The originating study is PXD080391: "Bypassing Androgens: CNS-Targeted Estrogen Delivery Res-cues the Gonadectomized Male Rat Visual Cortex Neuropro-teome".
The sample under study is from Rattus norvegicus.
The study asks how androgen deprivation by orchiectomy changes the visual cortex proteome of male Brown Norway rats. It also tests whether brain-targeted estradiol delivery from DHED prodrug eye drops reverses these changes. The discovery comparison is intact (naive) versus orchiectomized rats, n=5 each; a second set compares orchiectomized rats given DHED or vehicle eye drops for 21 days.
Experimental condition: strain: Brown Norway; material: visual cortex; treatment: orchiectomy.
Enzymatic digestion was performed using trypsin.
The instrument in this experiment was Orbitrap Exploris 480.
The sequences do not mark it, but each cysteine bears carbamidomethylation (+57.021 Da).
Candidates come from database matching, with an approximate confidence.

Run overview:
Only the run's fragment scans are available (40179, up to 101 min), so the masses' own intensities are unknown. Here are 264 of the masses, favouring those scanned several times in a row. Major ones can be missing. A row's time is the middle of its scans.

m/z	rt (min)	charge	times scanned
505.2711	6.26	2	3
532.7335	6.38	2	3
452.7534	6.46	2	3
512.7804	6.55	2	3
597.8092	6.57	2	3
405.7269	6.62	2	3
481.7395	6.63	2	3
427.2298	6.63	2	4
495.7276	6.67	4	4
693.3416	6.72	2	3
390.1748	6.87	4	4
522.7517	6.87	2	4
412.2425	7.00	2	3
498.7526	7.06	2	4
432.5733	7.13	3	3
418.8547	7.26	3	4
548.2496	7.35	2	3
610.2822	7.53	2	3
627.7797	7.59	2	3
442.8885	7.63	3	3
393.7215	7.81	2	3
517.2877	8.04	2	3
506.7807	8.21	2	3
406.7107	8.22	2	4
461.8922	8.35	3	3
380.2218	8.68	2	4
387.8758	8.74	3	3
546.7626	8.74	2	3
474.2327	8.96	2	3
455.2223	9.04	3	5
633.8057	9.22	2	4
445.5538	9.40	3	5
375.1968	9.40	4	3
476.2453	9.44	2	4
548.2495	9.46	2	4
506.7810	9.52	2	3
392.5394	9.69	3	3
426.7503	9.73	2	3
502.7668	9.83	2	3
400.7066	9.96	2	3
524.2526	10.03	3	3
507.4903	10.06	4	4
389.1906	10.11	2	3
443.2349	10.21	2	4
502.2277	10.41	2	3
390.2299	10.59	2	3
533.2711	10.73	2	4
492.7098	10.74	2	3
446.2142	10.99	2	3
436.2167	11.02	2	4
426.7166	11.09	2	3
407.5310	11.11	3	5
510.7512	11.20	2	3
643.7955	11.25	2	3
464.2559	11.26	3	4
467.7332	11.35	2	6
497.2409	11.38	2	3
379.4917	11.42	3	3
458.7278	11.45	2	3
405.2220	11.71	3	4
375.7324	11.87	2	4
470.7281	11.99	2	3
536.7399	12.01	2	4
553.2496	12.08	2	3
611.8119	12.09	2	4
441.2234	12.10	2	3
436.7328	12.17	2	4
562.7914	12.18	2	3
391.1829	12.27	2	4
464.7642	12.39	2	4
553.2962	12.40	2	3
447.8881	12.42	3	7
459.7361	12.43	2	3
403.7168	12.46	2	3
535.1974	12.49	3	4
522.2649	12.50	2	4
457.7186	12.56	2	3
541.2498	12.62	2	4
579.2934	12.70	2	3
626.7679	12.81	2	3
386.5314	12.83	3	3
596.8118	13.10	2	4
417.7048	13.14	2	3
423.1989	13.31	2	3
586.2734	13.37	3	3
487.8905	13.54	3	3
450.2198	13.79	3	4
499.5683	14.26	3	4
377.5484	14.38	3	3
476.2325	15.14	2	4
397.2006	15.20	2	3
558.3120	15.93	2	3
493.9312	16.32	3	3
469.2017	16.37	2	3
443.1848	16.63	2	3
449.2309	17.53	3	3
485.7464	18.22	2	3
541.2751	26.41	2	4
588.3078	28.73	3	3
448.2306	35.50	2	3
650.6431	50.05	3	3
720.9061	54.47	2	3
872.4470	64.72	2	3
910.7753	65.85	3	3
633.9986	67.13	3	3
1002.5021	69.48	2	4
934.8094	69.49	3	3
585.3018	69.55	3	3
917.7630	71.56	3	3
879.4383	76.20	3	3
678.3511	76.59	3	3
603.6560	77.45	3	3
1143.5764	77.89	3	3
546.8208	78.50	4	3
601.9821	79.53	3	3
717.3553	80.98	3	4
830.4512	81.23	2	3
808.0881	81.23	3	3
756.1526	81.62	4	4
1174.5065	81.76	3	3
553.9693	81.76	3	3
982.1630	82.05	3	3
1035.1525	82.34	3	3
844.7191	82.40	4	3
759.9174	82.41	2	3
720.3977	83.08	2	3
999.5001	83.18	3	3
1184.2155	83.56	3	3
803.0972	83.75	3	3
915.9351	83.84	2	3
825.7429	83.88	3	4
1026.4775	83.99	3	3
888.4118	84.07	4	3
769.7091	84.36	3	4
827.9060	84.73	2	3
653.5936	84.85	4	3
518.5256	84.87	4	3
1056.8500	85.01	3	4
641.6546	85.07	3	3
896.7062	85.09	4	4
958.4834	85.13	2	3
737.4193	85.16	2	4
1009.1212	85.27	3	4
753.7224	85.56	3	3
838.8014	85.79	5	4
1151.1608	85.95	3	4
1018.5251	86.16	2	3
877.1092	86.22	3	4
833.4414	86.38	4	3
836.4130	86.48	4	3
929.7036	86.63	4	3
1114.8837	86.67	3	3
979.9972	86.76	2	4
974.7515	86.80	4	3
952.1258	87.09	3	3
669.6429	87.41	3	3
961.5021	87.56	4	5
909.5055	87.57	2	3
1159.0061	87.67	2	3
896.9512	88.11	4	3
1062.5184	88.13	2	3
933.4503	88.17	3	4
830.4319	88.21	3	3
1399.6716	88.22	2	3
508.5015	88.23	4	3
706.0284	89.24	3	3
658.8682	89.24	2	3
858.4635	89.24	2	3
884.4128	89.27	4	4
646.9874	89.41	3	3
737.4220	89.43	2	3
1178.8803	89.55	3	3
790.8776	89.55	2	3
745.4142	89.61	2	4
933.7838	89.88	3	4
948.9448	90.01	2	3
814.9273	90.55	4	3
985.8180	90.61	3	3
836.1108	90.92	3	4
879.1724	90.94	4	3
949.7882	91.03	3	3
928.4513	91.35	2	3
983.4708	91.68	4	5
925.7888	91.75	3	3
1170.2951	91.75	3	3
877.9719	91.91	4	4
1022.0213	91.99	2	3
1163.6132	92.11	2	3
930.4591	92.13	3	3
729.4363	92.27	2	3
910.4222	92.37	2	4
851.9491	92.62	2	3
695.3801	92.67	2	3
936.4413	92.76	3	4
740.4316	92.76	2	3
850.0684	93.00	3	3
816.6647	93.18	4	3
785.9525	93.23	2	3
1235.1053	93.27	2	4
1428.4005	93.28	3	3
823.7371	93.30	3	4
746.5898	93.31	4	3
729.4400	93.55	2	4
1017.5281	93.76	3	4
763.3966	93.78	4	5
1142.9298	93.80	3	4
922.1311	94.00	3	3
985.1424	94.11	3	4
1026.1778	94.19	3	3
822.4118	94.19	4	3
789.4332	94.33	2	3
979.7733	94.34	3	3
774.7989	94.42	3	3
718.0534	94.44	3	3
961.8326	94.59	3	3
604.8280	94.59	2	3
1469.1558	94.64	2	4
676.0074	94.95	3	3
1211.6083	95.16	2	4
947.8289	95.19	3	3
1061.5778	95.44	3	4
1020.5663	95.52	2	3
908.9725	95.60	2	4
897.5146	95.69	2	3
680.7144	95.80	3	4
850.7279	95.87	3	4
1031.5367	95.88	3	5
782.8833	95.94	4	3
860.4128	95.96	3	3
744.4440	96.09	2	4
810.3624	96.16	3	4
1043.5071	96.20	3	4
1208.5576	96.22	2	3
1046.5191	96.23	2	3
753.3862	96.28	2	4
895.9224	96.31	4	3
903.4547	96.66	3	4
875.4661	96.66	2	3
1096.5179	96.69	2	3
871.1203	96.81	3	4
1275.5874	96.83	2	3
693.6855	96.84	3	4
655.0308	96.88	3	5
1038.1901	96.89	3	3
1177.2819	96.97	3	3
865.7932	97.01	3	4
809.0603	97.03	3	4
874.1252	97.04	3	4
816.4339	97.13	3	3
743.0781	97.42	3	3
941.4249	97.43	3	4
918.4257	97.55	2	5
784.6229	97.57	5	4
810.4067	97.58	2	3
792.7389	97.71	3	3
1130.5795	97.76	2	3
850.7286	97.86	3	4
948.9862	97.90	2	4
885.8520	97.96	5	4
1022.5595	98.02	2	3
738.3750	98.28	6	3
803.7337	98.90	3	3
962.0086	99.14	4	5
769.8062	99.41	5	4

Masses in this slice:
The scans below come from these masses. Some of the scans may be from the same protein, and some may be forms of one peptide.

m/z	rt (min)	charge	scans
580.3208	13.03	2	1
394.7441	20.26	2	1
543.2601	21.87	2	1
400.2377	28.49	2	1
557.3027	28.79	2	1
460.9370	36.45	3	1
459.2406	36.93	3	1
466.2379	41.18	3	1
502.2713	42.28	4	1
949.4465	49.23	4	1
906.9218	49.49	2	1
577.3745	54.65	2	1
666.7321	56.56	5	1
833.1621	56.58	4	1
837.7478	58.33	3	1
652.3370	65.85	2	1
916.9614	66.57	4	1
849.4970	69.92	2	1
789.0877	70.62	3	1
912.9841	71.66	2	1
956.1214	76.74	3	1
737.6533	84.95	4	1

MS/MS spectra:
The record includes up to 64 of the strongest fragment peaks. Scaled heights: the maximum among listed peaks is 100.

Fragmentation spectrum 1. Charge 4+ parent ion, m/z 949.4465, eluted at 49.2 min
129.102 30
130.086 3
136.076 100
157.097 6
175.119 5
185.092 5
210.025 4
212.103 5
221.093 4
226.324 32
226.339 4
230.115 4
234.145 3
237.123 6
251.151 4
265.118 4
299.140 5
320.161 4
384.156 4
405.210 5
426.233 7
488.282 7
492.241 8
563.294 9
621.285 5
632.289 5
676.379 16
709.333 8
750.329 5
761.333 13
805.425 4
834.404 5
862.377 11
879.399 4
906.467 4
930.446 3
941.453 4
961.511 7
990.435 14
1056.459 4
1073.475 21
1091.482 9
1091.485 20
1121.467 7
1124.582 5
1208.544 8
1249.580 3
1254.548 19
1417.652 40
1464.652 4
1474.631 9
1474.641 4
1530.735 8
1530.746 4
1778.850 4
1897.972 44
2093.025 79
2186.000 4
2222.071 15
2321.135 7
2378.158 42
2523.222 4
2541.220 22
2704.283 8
Interpretation: KTTDADETQTYYGVEPSLQHLPAKENQEESGNSK (prob. 0.99)
From: Ermin (Ermn, Q5RJL0)
Marked peaks: {"y2+": 234.145, "y4+": 405.210, "y5+": 492.241, "y6+": 621.285, "y7+": 750.329, "y10+": 1121.467, "y13+": 1417.652, "y13++": 709.333, "y14+": 1530.735, "y15++": 834.404, "y19+": 2093.025, "y20+": 2222.071, "y21+": 2321.135, "y23+": 2541.220, "y24+": 2704.283, "b6+": 632.289, "b7+": 761.333, "b8+": 862.377, "b9+": 990.435, "b10+": 1091.485, "b11+": 1254.548, "b13+": 1474.631, "y1-H2O+": 129.102, "y1-NH3+": 130.086, "y23-H2O+": 2523.222, "b3-H2O++": 157.097, "b10-H2O+": 1073.475, "internal PS": 185.092, "internal TQ-H2O": 212.103, "internal YG": 221.093, "internal TQ": 230.115, "internal TY-CO": 237.123, "internal HL": 251.151, "internal TY": 265.118, "internal YGV": 320.161, "internal YYG": 384.156, "internal PSLQ": 426.233, "internal PSLQH": 563.294, "internal PSLQHL": 676.379, "imm Y": 136.076}

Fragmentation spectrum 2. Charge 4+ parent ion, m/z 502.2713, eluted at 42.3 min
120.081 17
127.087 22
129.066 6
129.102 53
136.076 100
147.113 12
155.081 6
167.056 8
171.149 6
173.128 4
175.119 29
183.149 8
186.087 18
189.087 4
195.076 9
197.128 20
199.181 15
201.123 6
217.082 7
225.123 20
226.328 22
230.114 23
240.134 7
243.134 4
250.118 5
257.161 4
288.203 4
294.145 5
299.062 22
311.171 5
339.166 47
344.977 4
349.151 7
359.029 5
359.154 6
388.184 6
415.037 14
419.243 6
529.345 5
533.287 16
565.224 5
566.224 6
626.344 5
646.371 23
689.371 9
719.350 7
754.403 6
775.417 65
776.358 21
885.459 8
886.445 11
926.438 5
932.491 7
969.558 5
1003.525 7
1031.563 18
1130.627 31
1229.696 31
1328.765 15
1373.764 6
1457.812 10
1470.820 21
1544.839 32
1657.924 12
Interpretation: YGQISEVVVVKDRETQR (prob. 0.99)
From: Cold-inducible RNA-binding protein (Cirbp, P60825)
Marked peaks: {"y1+": 175.119, "y5+": 689.371, "y7+": 932.491, "y8+": 1031.563, "y9+": 1130.627, "y10+": 1229.696, "y11+": 1328.765, "y12+": 1457.812, "y13+": 1544.839, "y14+": 1657.924, "b3+": 349.151, "internal ETQ": 359.154, "imm Y": 136.076}

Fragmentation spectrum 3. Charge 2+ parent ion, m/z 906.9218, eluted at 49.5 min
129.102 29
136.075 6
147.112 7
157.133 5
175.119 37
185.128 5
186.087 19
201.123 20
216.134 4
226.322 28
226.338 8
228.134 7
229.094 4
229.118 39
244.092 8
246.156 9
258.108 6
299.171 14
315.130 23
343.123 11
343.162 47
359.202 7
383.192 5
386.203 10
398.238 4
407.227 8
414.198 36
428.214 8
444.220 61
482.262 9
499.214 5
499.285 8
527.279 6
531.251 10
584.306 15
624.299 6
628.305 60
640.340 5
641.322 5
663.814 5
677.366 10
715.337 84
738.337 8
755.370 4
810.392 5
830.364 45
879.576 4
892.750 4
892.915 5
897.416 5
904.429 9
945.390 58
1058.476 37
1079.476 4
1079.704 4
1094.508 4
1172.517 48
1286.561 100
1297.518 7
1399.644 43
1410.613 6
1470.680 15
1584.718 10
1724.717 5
Interpretation: VENALNNLDDSPSPGDR (prob. 0.99)
From: Protein Shroom2 (Shroom2, Q7TP36)
Marked peaks: {"y1+": 175.119, "y4+": 444.220, "y5+": 531.251, "y6+": 628.305, "y7+": 715.337, "y8+": 830.364, "y9+": 945.390, "y10+": 1058.476, "y11+": 1172.517, "y12+": 1286.561, "y13+": 1399.644, "y14+": 1470.680, "y15+": 1584.718, "b2+": 229.118, "b3+": 343.162, "b4+": 414.198, "b5+": 527.279, "b6+": 641.322, "b7+": 755.370, "b6-NH3+": 624.299, "b7-NH3+": 738.337, "a2+": 201.123, "a4+": 386.203, "a5+": 499.285, "internal AL-CO": 157.133, "internal AL": 185.128, "internal NA": 186.087, "internal LN": 228.134, "internal NN": 229.094, "internal EN": 244.092, "internal NAL": 299.171, "internal ENA": 315.130, "internal ENAL": 428.214}

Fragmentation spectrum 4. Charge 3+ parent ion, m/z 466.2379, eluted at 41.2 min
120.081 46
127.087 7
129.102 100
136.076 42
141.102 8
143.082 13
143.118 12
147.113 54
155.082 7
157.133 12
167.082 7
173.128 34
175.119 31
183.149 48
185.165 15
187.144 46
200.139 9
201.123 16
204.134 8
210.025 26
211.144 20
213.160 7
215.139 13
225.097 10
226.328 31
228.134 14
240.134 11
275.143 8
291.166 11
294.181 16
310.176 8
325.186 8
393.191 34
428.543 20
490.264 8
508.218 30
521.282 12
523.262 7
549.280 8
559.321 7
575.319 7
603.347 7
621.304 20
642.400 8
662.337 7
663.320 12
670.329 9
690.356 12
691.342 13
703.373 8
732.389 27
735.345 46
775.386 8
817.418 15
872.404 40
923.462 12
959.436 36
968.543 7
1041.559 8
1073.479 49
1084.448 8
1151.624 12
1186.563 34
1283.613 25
Interpretation: IPLNSHNLDMSR (prob. 0.99)
From: Ermin (Ermn, Q5RJL0)
Marked peaks: {"y1+": 175.119, "y3+": 393.191, "y4+": 508.218, "y5+": 621.304, "y6+": 735.345, "y7+": 872.404, "y8+": 959.436, "y9+": 1073.479, "y10+": 1186.563, "y11+": 1283.613, "y11+++": 428.543, "b2+": 211.144, "a2+": 183.149, "internal PLN": 325.186, "internal PLNSH": 549.280, "internal PLNSHN": 663.320}

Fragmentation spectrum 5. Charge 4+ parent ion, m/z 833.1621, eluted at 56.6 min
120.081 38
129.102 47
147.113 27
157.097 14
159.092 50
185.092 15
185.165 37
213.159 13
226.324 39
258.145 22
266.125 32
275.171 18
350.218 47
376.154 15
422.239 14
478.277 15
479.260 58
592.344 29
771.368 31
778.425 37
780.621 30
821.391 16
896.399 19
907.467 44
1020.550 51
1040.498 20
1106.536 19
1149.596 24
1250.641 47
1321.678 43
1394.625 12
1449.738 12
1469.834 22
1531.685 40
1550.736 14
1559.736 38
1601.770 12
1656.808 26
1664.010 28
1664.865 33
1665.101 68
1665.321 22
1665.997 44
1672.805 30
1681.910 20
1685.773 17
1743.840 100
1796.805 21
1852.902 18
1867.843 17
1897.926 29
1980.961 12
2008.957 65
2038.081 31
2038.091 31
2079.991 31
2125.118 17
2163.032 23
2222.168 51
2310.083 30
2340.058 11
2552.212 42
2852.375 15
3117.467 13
Interpretation: IVHQHLEQREDESAAHQATEIEWLGFQK (prob. 0.99)
From: Ermin (Ermn, Q5RJL0)
Marked peaks: {"y1+": 147.113, "y2+": 275.171, "y3+": 422.239, "y4+": 479.260, "y5+": 592.344, "y6+": 778.425, "y7+": 907.467, "y8+": 1020.550, "y9+": 1149.596, "y10+": 1250.641, "y11+": 1321.678, "y12+": 1449.738, "y24+": 2852.375, "y26+": 3117.467, "b2+": 213.159, "b3+": 350.218, "b4+": 478.277, "b13+": 1601.770, "b14+": 1672.805, "b15+": 1743.840, "b17+": 2008.957, "b18+": 2079.991, "b18++": 1040.498, "b20+": 2310.083, "b22+": 2552.212, "y1-H2O+": 129.102, "y2-NH3+": 258.145, "y26-NH3++": 1550.736, "b19-H2O+": 2163.032, "a2+": 185.165, "a17+": 1980.961, "precursor++": 1665.321, "internal HQ": 266.125, "imm F": 120.081, "imm W": 159.092}

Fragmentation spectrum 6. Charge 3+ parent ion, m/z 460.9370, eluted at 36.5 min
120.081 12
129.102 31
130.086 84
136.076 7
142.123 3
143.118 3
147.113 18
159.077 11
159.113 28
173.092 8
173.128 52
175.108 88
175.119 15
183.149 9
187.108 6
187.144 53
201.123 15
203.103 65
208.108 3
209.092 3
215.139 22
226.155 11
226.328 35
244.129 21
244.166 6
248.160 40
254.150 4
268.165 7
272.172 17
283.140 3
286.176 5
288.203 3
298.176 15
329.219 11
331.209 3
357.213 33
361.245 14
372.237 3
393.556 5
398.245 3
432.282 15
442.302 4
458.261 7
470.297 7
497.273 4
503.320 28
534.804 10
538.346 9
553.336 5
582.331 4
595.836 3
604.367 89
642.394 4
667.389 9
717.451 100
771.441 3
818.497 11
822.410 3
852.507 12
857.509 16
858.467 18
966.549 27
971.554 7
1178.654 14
Interpretation: SLTINGKEHLLR (prob. 0.90)
From: DnaJ heat shock protein family (Hsp40) member B6, pseudogene 10 (Dnajb6-ps10, A0A8I5ZVZ1)
Marked peaks: {"y1+": 175.119, "y2+": 288.203, "y4+": 538.346, "y5+": 667.389, "y6++": 398.245, "y7+": 852.507, "y8+": 966.549, "b2+": 201.123, "y10-NH3++": 582.331, "a2+": 173.128}
Probable co-eluting peptide: SVQPISEERIPK, charge 3, m/z 461.59; its peaks: y1+ 147.113, b2+ 187.108, y2+ 244.166, y5+ 642.394, y6+ 771.441, y7+ 858.467, y8+ 971.554

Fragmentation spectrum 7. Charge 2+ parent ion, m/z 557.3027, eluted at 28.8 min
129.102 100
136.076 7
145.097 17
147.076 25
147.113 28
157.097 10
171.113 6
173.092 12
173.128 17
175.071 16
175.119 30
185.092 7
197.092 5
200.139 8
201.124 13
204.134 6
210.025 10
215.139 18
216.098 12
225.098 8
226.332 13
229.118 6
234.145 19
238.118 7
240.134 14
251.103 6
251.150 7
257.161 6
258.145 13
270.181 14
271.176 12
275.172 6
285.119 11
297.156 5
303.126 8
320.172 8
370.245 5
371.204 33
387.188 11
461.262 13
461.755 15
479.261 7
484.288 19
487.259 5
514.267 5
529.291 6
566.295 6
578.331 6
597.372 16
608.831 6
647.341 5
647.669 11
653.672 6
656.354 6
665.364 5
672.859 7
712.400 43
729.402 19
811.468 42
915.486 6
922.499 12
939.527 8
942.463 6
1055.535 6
Interpretation: SSQVDILHSK (prob. 0.90)
From: Ermin (Ermn, Q5RJL0)
Marked peaks: {"y1+": 147.113, "y2+": 234.145, "y3+": 371.204, "y4+": 484.288, "y5+": 597.372, "y6+": 712.400, "y7+": 811.468, "y8+": 939.527, "b2+": 175.071, "y1-H2O+": 129.102, "y8-NH3+": 922.499, "y8-H2O++": 461.262, "y8-NH3++": 461.755, "b3-H2O+": 285.119, "a2+": 147.076, "internal DILH": 479.261}

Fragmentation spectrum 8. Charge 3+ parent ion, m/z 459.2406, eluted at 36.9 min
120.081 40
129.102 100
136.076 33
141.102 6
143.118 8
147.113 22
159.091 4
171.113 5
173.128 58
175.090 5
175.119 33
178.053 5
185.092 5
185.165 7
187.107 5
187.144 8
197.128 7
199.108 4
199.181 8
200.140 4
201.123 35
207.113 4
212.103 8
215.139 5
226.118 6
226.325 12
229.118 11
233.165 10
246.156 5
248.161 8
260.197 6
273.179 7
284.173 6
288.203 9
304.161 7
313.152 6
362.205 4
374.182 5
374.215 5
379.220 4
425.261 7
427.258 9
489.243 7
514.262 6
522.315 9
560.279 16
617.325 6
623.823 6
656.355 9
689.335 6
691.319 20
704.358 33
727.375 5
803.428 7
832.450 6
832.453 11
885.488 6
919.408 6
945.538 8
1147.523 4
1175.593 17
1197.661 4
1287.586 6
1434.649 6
Interpretation: TVDDLKSEELAR (prob. 0.99)
From: Protein Shroom2 (Shroom2, Q7TP36)
Marked peaks: {"y1+": 175.119, "y2+": 246.156, "y5+": 617.325, "y6+": 704.358, "y7+": 832.453, "y8+": 945.538, "y10+": 1175.593, "b2+": 201.123, "a2+": 173.128}
Probable co-eluting peptide: DLMADAQR, charge 2, m/z 460.22; its peaks: b2+ 229.118, y3+ 374.215, y4+ 489.243, y5+ 560.279, y6+ 691.319

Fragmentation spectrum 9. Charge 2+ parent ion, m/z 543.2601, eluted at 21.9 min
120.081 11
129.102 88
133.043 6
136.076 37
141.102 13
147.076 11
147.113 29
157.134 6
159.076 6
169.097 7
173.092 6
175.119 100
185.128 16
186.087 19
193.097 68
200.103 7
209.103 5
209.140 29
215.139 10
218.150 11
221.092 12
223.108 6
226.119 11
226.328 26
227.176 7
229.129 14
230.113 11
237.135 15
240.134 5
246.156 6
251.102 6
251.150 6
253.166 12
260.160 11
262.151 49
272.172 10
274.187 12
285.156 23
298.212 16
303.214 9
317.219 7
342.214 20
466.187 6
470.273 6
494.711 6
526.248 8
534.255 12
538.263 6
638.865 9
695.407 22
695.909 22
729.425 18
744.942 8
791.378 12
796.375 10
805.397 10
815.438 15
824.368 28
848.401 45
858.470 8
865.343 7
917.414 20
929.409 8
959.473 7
Interpretation: GYGGGRFESR (prob. 0.90)
From: Cold-inducible RNA-binding protein (Cirbp, P60825)
Marked peaks: {"y1+": 175.119, "y2+": 262.151, "y4+": 538.263, "b2+": 221.092, "b8+": 824.368, "y7-NH3+": 791.378, "y8-NH3+": 848.401, "a2+": 193.097, "a8+": 796.375, "precursor-H2O++": 534.255, "imm F": 120.081, "imm Y": 136.076}

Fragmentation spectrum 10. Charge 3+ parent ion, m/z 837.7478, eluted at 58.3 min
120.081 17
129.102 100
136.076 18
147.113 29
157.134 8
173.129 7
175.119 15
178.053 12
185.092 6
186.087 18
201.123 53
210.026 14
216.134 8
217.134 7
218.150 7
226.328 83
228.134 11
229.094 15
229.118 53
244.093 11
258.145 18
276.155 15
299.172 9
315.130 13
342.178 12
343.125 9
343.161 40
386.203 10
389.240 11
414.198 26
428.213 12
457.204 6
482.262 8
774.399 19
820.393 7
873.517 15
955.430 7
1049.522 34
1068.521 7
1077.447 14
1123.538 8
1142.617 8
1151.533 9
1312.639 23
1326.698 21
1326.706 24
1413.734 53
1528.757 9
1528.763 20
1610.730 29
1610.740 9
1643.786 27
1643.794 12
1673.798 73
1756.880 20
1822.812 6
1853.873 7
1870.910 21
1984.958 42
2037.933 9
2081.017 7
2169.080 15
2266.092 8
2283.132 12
Against scan 3, this peptide measures about 698.39 Da heavier. Recurring here: scan 3's b2+, b3+ and b4+. Shifted by that mass: that scan's y1+ to 873.517 (y7+ here), y4+ to 1142.617 (y10+ here), y6+ to 1326.698 (y12+ here), y7+ to 1413.734 (y13+ here), y8+ to 1528.757 (y14+ here).
Interpretation: VENALNNLDDSPSPGDRQSLLEK (prob. 0.99)
From: Protein Shroom2 (Shroom2, Q7TP36)
Marked peaks: {"y1+": 147.113, "y2+": 276.155, "y3+": 389.240, "y7+": 873.517, "y10+": 1142.617, "y12+": 1326.698, "y13+": 1413.734, "y14+": 1528.757, "y15+": 1643.786, "y16+": 1756.880, "y17+": 1870.910, "y18+": 1984.958, "y19++": 1049.522, "y20+": 2169.080, "y21+": 2283.132, "b2+": 229.118, "b3+": 343.161, "b4+": 414.198, "y1-H2O+": 129.102, "y2-H2O+": 258.145, "y17-NH3+": 1853.873, "y19-NH3+": 2081.017, "y21-NH3+": 2266.092, "a2+": 201.123, "a4+": 386.203, "internal SP": 185.092, "internal NA": 186.087, "internal LN": 228.134, "internal NN": 229.094, "internal EN": 244.093, "internal NAL": 299.172, "internal ENA": 315.130, "internal LNN": 342.178, "internal ENAL": 428.213, "internal NNLD": 457.204}

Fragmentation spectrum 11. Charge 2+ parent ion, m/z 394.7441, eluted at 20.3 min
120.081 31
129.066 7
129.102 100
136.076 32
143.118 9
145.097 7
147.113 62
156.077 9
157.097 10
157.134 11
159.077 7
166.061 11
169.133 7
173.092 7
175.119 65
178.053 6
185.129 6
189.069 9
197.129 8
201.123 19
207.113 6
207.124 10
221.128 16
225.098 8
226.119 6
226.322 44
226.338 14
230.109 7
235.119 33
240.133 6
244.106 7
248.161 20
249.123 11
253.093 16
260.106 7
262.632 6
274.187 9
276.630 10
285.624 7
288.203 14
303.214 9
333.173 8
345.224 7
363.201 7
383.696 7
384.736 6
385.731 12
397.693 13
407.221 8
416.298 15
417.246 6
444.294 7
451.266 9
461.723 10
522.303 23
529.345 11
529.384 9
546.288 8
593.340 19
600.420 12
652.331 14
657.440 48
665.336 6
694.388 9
Interpretation: MGAILRK (prob. 0.98)
From: Ornithine aminotransferase, mitochondrial (Oat, P04182)
Marked peaks: {"y1+": 147.113, "y2+": 303.214, "y3+": 416.298, "y4+": 529.384, "y5+": 600.420, "y6+": 657.440, "b2+": 189.069, "b3+": 260.106, "y1-H2O+": 129.102}

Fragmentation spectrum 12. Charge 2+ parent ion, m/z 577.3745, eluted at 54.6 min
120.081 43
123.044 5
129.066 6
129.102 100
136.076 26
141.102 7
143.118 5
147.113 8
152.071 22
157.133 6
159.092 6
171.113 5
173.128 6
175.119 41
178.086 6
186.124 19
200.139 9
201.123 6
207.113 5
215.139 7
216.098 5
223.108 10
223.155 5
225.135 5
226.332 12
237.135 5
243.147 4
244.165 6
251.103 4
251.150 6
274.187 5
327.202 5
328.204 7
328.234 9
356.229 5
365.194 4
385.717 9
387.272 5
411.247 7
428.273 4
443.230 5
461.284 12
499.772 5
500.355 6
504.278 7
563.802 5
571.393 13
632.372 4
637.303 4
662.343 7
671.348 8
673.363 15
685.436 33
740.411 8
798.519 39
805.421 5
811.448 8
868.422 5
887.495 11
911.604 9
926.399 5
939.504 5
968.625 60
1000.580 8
Interpretation: GKGLLNAIVIR (prob. 0.99)
From: Ornithine aminotransferase, mitochondrial (Oat, P04182)
Marked peaks: {"y1+": 175.119, "y3+": 387.272, "y4+": 500.355, "y5+": 571.393, "y6+": 685.436, "y7+": 798.519, "y8+": 911.604, "y9+": 968.625, "b2+": 186.124, "b3+": 243.147, "b4+": 356.229, "b3-H2O+": 225.135, "a4+": 328.234}

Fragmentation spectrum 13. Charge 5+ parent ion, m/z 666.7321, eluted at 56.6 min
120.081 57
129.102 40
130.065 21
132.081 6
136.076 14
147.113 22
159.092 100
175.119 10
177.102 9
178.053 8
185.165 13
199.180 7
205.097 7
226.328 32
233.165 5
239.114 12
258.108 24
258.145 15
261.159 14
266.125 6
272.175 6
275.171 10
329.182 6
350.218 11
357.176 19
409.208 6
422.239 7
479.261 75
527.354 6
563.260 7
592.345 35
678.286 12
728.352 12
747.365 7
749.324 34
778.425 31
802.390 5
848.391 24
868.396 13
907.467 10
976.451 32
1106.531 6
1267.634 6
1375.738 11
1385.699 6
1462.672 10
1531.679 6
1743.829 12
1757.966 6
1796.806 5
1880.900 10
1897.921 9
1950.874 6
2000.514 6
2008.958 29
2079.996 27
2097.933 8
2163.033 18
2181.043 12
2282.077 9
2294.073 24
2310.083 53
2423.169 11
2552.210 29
The same neutral mass as scan 5, in a different charge state and at about the same time. Shared peaks include scan 5's b22+, y1+, y2+, y3+, y4+, y5+, y6+ and y7+.
Interpretation: IVHQHLEQREDESAAHQATEIEWLGFQK (prob. 0.99)
From: Ermin (Ermn, Q5RJL0)
Marked peaks: {"y1+": 147.113, "y2+": 275.171, "y3+": 422.239, "y4+": 479.261, "y5+": 592.345, "y6+": 778.425, "y7+": 907.467, "b3+": 350.218, "b8+++": 329.182, "b11+": 1385.699, "b15+": 1743.829, "b16+": 1880.900, "b17+": 2008.958, "b18+": 2079.996, "b19+": 2181.043, "b20+": 2310.083, "b21+": 2423.169, "b22+": 2552.210, "y1-H2O+": 129.102, "y2-NH3+": 258.145, "b19-H2O+": 2163.033, "a2+": 185.165, "a20+": 2282.077, "internal GF-CO": 177.102, "internal GF": 205.097, "internal EQ": 258.108, "internal HQ": 266.125, "imm F": 120.081, "imm W": 159.092}

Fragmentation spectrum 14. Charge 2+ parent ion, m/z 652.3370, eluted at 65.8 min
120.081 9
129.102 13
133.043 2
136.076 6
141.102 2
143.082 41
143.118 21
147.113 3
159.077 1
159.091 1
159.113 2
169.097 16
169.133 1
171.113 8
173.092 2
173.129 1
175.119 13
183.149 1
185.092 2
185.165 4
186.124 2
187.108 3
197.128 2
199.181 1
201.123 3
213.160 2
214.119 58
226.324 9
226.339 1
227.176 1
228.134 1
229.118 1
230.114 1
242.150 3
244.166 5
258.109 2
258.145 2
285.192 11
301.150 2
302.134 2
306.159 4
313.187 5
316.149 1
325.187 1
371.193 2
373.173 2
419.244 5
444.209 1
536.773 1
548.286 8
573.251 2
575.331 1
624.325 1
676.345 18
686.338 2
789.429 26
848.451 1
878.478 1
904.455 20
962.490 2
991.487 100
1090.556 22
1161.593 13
Interpretation: AAAVSDIQELMR (prob. 0.99)
From: 26S proteasome non-ATPase regulatory subunit 9 (Psmd9, Q9WTV5)
Marked peaks: {"y1+": 175.119, "y2+": 306.159, "y3+": 419.244, "y4+": 548.286, "y5+": 676.345, "y6+": 789.429, "y7+": 904.455, "y8+": 991.487, "y9+": 1090.556, "y10+": 1161.593, "b2+": 143.082, "b3+": 214.119, "b4+": 313.187, "y9-H2O++": 536.773, "a3+": 186.124, "a4+": 285.192, "internal AV-CO": 143.118, "internal VS-CO": 159.113, "internal VS-H2O": 169.097, "internal AV": 171.113, "internal VS": 187.108, "internal DI-CO": 201.123, "internal DI": 229.118, "internal QE-CO": 230.114, "internal IQ": 242.150, "internal QE": 258.109, "internal AVS": 258.145, "internal VSD": 302.134, "internal SDI": 316.149, "internal IQE": 371.193, "internal AVSD": 373.173, "internal SDIQ": 444.209}

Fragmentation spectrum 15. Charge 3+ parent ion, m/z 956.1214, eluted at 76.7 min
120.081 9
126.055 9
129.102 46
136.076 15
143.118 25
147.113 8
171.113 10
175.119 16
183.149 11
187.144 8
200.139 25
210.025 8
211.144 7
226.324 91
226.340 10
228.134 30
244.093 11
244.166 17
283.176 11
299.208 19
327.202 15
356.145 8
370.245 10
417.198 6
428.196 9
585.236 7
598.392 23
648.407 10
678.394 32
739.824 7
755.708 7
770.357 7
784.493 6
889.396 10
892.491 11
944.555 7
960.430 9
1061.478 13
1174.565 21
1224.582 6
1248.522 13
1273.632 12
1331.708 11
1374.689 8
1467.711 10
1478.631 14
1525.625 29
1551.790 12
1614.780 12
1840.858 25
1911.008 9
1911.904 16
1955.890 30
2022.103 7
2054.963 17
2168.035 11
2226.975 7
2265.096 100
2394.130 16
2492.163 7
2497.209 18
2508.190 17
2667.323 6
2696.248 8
Interpretation: GIGMNEPLVDCEGYPRADVDLYQVR (prob. 0.99)
From: 26S proteasome non-ATPase regulatory subunit 9 (Psmd9, Q9WTV5)
Marked peaks: {"y1+": 175.119, "y5+": 678.394, "y7+": 892.491, "y11+": 1331.708, "y13+": 1551.790, "y15+": 1840.858, "y16+": 1955.890, "y17+": 2054.963, "y18+": 2168.035, "y19+": 2265.096, "y20+": 2394.130, "y21+": 2508.190, "y23+": 2696.248, "b2+": 171.113, "b3+": 228.134, "b6-NH3+": 585.236, "a2+": 143.118, "a3+": 200.139, "internal PL-CO": 183.149, "internal PL": 211.144, "internal NE": 244.093, "imm Y": 136.076}
Probable co-eluting peptide: AKVAPEEVSEVIFGHVLTAGCGQNPTR, charge 3, m/z 956.16; its peaks: b3+ 299.208, b4+ 370.245, y8+ 889.396, y9+ 960.430, y10+ 1061.478, y11+ 1174.565, y12+ 1273.632, y14+ 1467.711, y15+ 1614.780, y23+ 2497.209, y25+ 2667.323

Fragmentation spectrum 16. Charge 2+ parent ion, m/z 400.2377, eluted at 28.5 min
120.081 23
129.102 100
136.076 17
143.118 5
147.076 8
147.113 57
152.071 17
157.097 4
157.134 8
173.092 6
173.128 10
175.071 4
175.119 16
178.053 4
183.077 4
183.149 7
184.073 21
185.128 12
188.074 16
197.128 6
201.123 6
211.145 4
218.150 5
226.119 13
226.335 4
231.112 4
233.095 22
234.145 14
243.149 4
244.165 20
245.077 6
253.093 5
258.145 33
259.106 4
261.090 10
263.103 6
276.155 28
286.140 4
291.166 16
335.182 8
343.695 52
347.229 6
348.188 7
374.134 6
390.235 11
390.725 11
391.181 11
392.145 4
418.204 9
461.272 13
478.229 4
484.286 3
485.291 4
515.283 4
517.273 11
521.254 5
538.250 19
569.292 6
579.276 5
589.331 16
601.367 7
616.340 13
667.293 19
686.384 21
Interpretation: LPQLNSK (prob. 0.90)
Marked peaks: {"y1+": 147.113, "y2+": 234.145, "y3+": 348.188, "y4+": 461.272, "y5+": 589.331, "y6+": 686.384, "y6++": 343.695, "b2+": 211.145, "y1-H2O+": 129.102, "y6-NH3++": 335.182, "a2+": 183.149}

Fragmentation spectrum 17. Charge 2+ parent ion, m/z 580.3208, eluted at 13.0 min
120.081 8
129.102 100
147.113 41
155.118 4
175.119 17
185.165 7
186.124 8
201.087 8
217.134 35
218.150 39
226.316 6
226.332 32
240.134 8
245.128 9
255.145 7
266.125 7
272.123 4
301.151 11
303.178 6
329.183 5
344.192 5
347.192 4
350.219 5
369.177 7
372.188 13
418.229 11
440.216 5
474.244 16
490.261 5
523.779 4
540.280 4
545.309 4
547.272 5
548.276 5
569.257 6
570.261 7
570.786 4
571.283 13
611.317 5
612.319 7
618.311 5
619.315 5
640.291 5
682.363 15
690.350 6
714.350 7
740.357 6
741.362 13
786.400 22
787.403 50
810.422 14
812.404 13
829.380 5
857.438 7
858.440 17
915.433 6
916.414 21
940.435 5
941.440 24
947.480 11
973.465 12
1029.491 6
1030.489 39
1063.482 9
Interpretation: IVHQHLEQR (prob. 0.90)
From: Ermin (Ermn, Q5RJL0)
Marked peaks: {"y1+": 175.119, "y2+": 303.178, "y4+": 545.309, "y5+": 682.363, "y6+": 810.422, "y7+": 947.480, "y7++": 474.244, "y8++": 523.779, "b3+": 350.219, "a2+": 185.165}
Probable co-eluting peptide: KGDAPAAEAEAK, charge 2, m/z 579.29; its peaks: y1+ 147.113, b2+ 186.124, y2+ 218.150, b3+ 301.151, y3+ 347.192, b4+ 372.188, y4+ 418.229, b6+ 540.280, y5+ 547.272, b7+ 611.317, y6+ 618.311, b8+ 740.357, y8+ 786.400, y9+ 857.438, b10+ 940.435, y11+ 1029.491

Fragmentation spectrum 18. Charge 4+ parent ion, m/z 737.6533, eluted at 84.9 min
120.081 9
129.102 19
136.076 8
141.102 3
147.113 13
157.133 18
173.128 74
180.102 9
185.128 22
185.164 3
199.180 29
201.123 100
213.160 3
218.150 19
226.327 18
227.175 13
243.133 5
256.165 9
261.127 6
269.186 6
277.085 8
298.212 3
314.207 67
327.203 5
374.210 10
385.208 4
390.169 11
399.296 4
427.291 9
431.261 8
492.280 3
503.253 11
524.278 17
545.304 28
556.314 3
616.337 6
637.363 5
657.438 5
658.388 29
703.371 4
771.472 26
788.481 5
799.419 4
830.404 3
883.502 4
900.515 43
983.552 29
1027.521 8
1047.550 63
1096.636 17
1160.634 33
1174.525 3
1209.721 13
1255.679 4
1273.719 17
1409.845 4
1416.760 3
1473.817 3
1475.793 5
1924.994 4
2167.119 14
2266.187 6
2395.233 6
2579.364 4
Interpretation: IAIAALEVLEEEHLAENADKMGAILRK (prob. 0.90)
From: Ornithine aminotransferase, mitochondrial (Oat, P04182)
Marked peaks: {"y1+": 147.113, "y6+": 657.438, "y7+": 788.481, "y13+": 1416.760, "y17+": 1924.994, "y18++": 1027.521, "y19+": 2167.119, "y20+": 2266.187, "y21+": 2395.233, "y23+": 2579.364, "b2+": 185.128, "b3+": 298.212, "y1-H2O+": 129.102, "a2+": 157.133}
Probable co-eluting peptide: TVLIM(ox)ELINNVAK, charge 2, m/z 737.42; its peaks: b2+ 201.123, y2+ 218.150, b3+ 314.207, b4+ 427.291, y4+ 431.261, y5+ 545.304, y6+ 658.388, b6+ 703.371, y7+ 771.472, y8+ 900.515, y9+ 1047.550, y10+ 1160.634, y11+ 1273.719

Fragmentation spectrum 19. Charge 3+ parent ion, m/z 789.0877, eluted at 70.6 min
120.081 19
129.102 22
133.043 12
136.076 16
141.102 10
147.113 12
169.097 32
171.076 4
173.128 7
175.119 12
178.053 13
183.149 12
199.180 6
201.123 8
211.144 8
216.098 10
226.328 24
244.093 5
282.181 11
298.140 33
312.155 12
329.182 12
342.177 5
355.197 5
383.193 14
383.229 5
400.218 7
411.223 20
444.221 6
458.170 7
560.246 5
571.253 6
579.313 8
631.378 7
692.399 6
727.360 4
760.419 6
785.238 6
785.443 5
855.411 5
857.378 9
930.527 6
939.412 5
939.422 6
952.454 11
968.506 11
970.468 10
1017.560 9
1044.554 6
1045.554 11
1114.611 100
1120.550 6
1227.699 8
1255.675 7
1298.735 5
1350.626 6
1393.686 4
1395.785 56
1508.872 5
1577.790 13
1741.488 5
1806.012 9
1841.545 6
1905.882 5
Interpretation: QSLACPAELPALPSGLEKDQIK (prob. 0.99)
From: Protein Shroom2 (Shroom2, Q7TP36)
Marked peaks: {"y1+": 147.113, "y5+": 631.378, "y6+": 760.419, "y8+": 930.527, "y9+": 1017.560, "y10+": 1114.611, "y11+": 1227.699, "y12+": 1298.735, "y13+": 1395.785, "y14+": 1508.872, "y17+": 1806.012, "b2+": 216.098, "b3+": 329.182, "b4+": 400.218, "b5+": 560.246, "b8+": 857.378, "b9+": 970.468, "y1-H2O+": 129.102, "b3-NH3+": 312.155, "b4-NH3+": 383.193, "b9-H2O+": 952.454, "b11-H2O+": 1120.550, "internal PA-CO": 141.102, "internal PA": 169.097, "internal SL-CO": 173.128, "internal LP-CO": 183.149, "internal SL": 201.123, "internal LP": 211.144, "internal DQ": 244.093, "internal LPA": 282.181, "internal PAE": 298.140, "internal LPSG": 355.197, "internal PAEL": 411.223, "internal CPAE": 458.170, "internal PAELPA": 579.313, "imm C(cam)": 133.043}

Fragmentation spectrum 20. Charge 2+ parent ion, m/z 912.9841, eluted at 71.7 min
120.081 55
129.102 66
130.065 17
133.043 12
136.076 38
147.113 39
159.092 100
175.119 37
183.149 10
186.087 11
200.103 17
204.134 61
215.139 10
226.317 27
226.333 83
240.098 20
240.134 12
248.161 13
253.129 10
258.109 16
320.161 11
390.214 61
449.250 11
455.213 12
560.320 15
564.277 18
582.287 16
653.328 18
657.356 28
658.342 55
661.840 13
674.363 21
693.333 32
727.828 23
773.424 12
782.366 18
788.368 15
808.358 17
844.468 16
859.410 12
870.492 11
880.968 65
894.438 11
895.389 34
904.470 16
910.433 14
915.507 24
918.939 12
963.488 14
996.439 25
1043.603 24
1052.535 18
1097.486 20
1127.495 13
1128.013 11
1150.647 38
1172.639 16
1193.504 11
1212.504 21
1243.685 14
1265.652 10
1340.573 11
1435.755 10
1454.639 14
Interpretation: TVELMKAMLQDAVTFK (prob. 0.60)
From: Zinc finger protein 78 (Zfp78, A0ABK0LX52), if the peptide is right
Marked peaks: {"y1+": 147.113, "y9+": 1052.535, "b7+": 773.424, "b8+": 904.470, "y1-H2O+": 129.102, "imm F": 120.081}

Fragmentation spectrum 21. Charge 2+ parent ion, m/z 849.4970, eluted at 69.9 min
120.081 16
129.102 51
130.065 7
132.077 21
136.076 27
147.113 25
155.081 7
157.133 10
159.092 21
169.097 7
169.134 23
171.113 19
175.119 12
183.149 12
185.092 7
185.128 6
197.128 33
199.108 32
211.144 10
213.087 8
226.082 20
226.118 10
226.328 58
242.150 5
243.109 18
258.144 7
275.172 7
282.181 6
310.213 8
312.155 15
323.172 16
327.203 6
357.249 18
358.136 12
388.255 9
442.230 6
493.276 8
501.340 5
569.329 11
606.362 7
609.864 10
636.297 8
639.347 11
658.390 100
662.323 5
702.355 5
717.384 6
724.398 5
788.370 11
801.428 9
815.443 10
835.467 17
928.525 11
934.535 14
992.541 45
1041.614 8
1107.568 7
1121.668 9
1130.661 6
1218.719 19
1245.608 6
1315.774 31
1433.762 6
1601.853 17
Interpretation: ALPTPPGAPGPQIILQK (prob. 0.99)
From: WAS/WASL-interacting protein family member 3 (Wipf3, Q9Z0G8)
Marked peaks: {"y1+": 147.113, "y2+": 275.172, "y3+": 388.255, "y4+": 501.340, "y11+": 1121.668, "y12+": 1218.719, "y12++": 609.864, "y13+": 1315.774, "y13++": 658.390, "b2+": 185.128, "b3+": 282.181, "y1-H2O+": 129.102, "y2-NH3+": 258.144, "a2+": 157.133, "internal PGA": 226.118, "internal PPGA": 323.172, "internal PGPQI": 493.276, "internal PGPQII": 606.362}
Probable co-eluting peptide: NQDPVIPVPLKGQDPVVPAPTKDPGPTAPDPLK, charge 4, m/z 850.22; its peaks: b2+ 243.109, y3+ 357.249, b3+ 358.136, y5+ 569.329, y10+ 992.541, y11+ 1107.568, y14+ 1433.762, y16+ 1601.853

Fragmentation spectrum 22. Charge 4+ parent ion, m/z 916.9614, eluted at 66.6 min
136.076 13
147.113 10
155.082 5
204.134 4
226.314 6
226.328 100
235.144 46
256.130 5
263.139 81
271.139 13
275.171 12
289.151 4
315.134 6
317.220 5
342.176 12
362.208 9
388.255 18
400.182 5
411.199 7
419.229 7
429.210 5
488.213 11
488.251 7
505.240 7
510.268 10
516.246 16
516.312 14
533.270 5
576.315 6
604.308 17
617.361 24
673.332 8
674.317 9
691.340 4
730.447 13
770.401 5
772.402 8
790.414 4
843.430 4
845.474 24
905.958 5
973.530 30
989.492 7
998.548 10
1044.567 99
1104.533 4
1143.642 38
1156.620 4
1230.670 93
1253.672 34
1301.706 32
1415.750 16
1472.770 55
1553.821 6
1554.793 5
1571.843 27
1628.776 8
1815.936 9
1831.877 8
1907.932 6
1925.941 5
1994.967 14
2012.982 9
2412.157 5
Interpretation: EGSPLKEESLAREDSPLSSPSSQPGTPDEQLVLGK (prob. 0.90)
From: Ermin (Ermn, Q5RJL0)
Marked peaks: {"y1+": 147.113, "y2+": 204.134, "y3+": 317.220, "y9+": 998.548, "y11+": 1156.620, "y12+": 1253.672, "b15+": 1628.776, "b18+": 1925.941, "b19+": 2012.982, "b23+": 2412.157, "b18-H2O+": 1907.932, "b19-H2O+": 1994.967}
Probable co-eluting peptide: VYVGNASVAQDITQLQK, charge 2, m/z 917.49; its peaks: b2+ 263.139, y2+ 275.171, b3+ 362.208, y3+ 388.255, b4+ 419.229, y4+ 516.312, b5+ 533.270, b6+ 604.308, y5+ 617.361, b7+ 691.340, y6+ 730.447, b8+ 790.414, y7+ 845.474, y8+ 973.530, y9+ 1044.567, b11+ 1104.533, y10+ 1143.642, y11+ 1230.670, y12+ 1301.706, y13+ 1415.750, y14+ 1472.770, y15+ 1571.843

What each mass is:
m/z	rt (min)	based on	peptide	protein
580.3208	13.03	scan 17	IVHQHLEQR	Ermn
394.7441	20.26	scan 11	MGAILRK	Oat
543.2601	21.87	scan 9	GYGGGRFESR	Cirbp
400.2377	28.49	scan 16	LPQLNSK	-
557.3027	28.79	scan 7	SSQVDILHSK	Ermn
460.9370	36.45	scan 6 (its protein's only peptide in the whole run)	SLTINGKEHLLR	Dnajb6-ps10 (rests on one peptide)
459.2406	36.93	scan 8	TVDDLKSEELAR	Shroom2
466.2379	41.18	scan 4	IPLNSHNLDMSR	Ermn
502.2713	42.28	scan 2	YGQISEVVVVKDRETQR	Cirbp
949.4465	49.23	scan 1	KTTDADETQTYYGVEPSLQHLPAKENQEESGNSK	Ermn
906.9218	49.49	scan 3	VENALNNLDDSPSPGDR	Shroom2
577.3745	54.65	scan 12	GKGLLNAIVIR	Oat
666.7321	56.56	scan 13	IVHQHLEQREDESAAHQATEIEWLGFQK	Ermn
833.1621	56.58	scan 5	IVHQHLEQREDESAAHQATEIEWLGFQK	Ermn
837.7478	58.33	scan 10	VENALNNLDDSPSPGDRQSLLEK	Shroom2
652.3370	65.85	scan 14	AAAVSDIQELMR	Psmd9
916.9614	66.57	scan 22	EGSPLKEESLAREDSPLSSPSSQPGTPDEQLVLGK	Ermn
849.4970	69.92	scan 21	ALPTPPGAPGPQIILQK	Wipf3
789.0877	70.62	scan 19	QSLACPAELPALPSGLEKDQIK	Shroom2
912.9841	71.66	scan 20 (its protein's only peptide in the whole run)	TVELMKAMLQDAVTFK (uncertain)	Zfp78, if the peptide is right (rests on one peptide)
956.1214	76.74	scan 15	GIGMNEPLVDCEGYPRADVDLYQVR	Psmd9
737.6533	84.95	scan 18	IAIAALEVLEEEHLAENADKMGAILRK	Oat

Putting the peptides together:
- Scans 1, 4, 5, 7, 13, 17 and 22: 6 peptides of Ermin (Ermn, Q5RJL0). These scans cover residues 31-64, 117-128, 133-170 and 210-244 of its 282 residues.
- Scans 2 and 9: 2 peptides of Cold-inducible RNA-binding protein (Cirbp, P60825). These scans cover residues 29-45 and 122-131 of its 172 residues.
- Scans 3, 8, 10 and 19: 4 peptides of Protein Shroom2 (Shroom2, Q7TP36). These scans cover residues 1004-1025, 1085-1096 and 1319-1341 of its 1423 residues.
- Scans 11, 12 and 18: 3 peptides of Ornithine aminotransferase, mitochondrial (Oat, P04182). These scans cover residues 332-358 and 373-383 of its 439 residues.
- Scans 14 and 15: 2 peptides of 26S proteasome non-ATPase regulatory subunit 9 (Psmd9, Q9WTV5). These scans cover residues 17-28 and 49-73 of its 222 residues.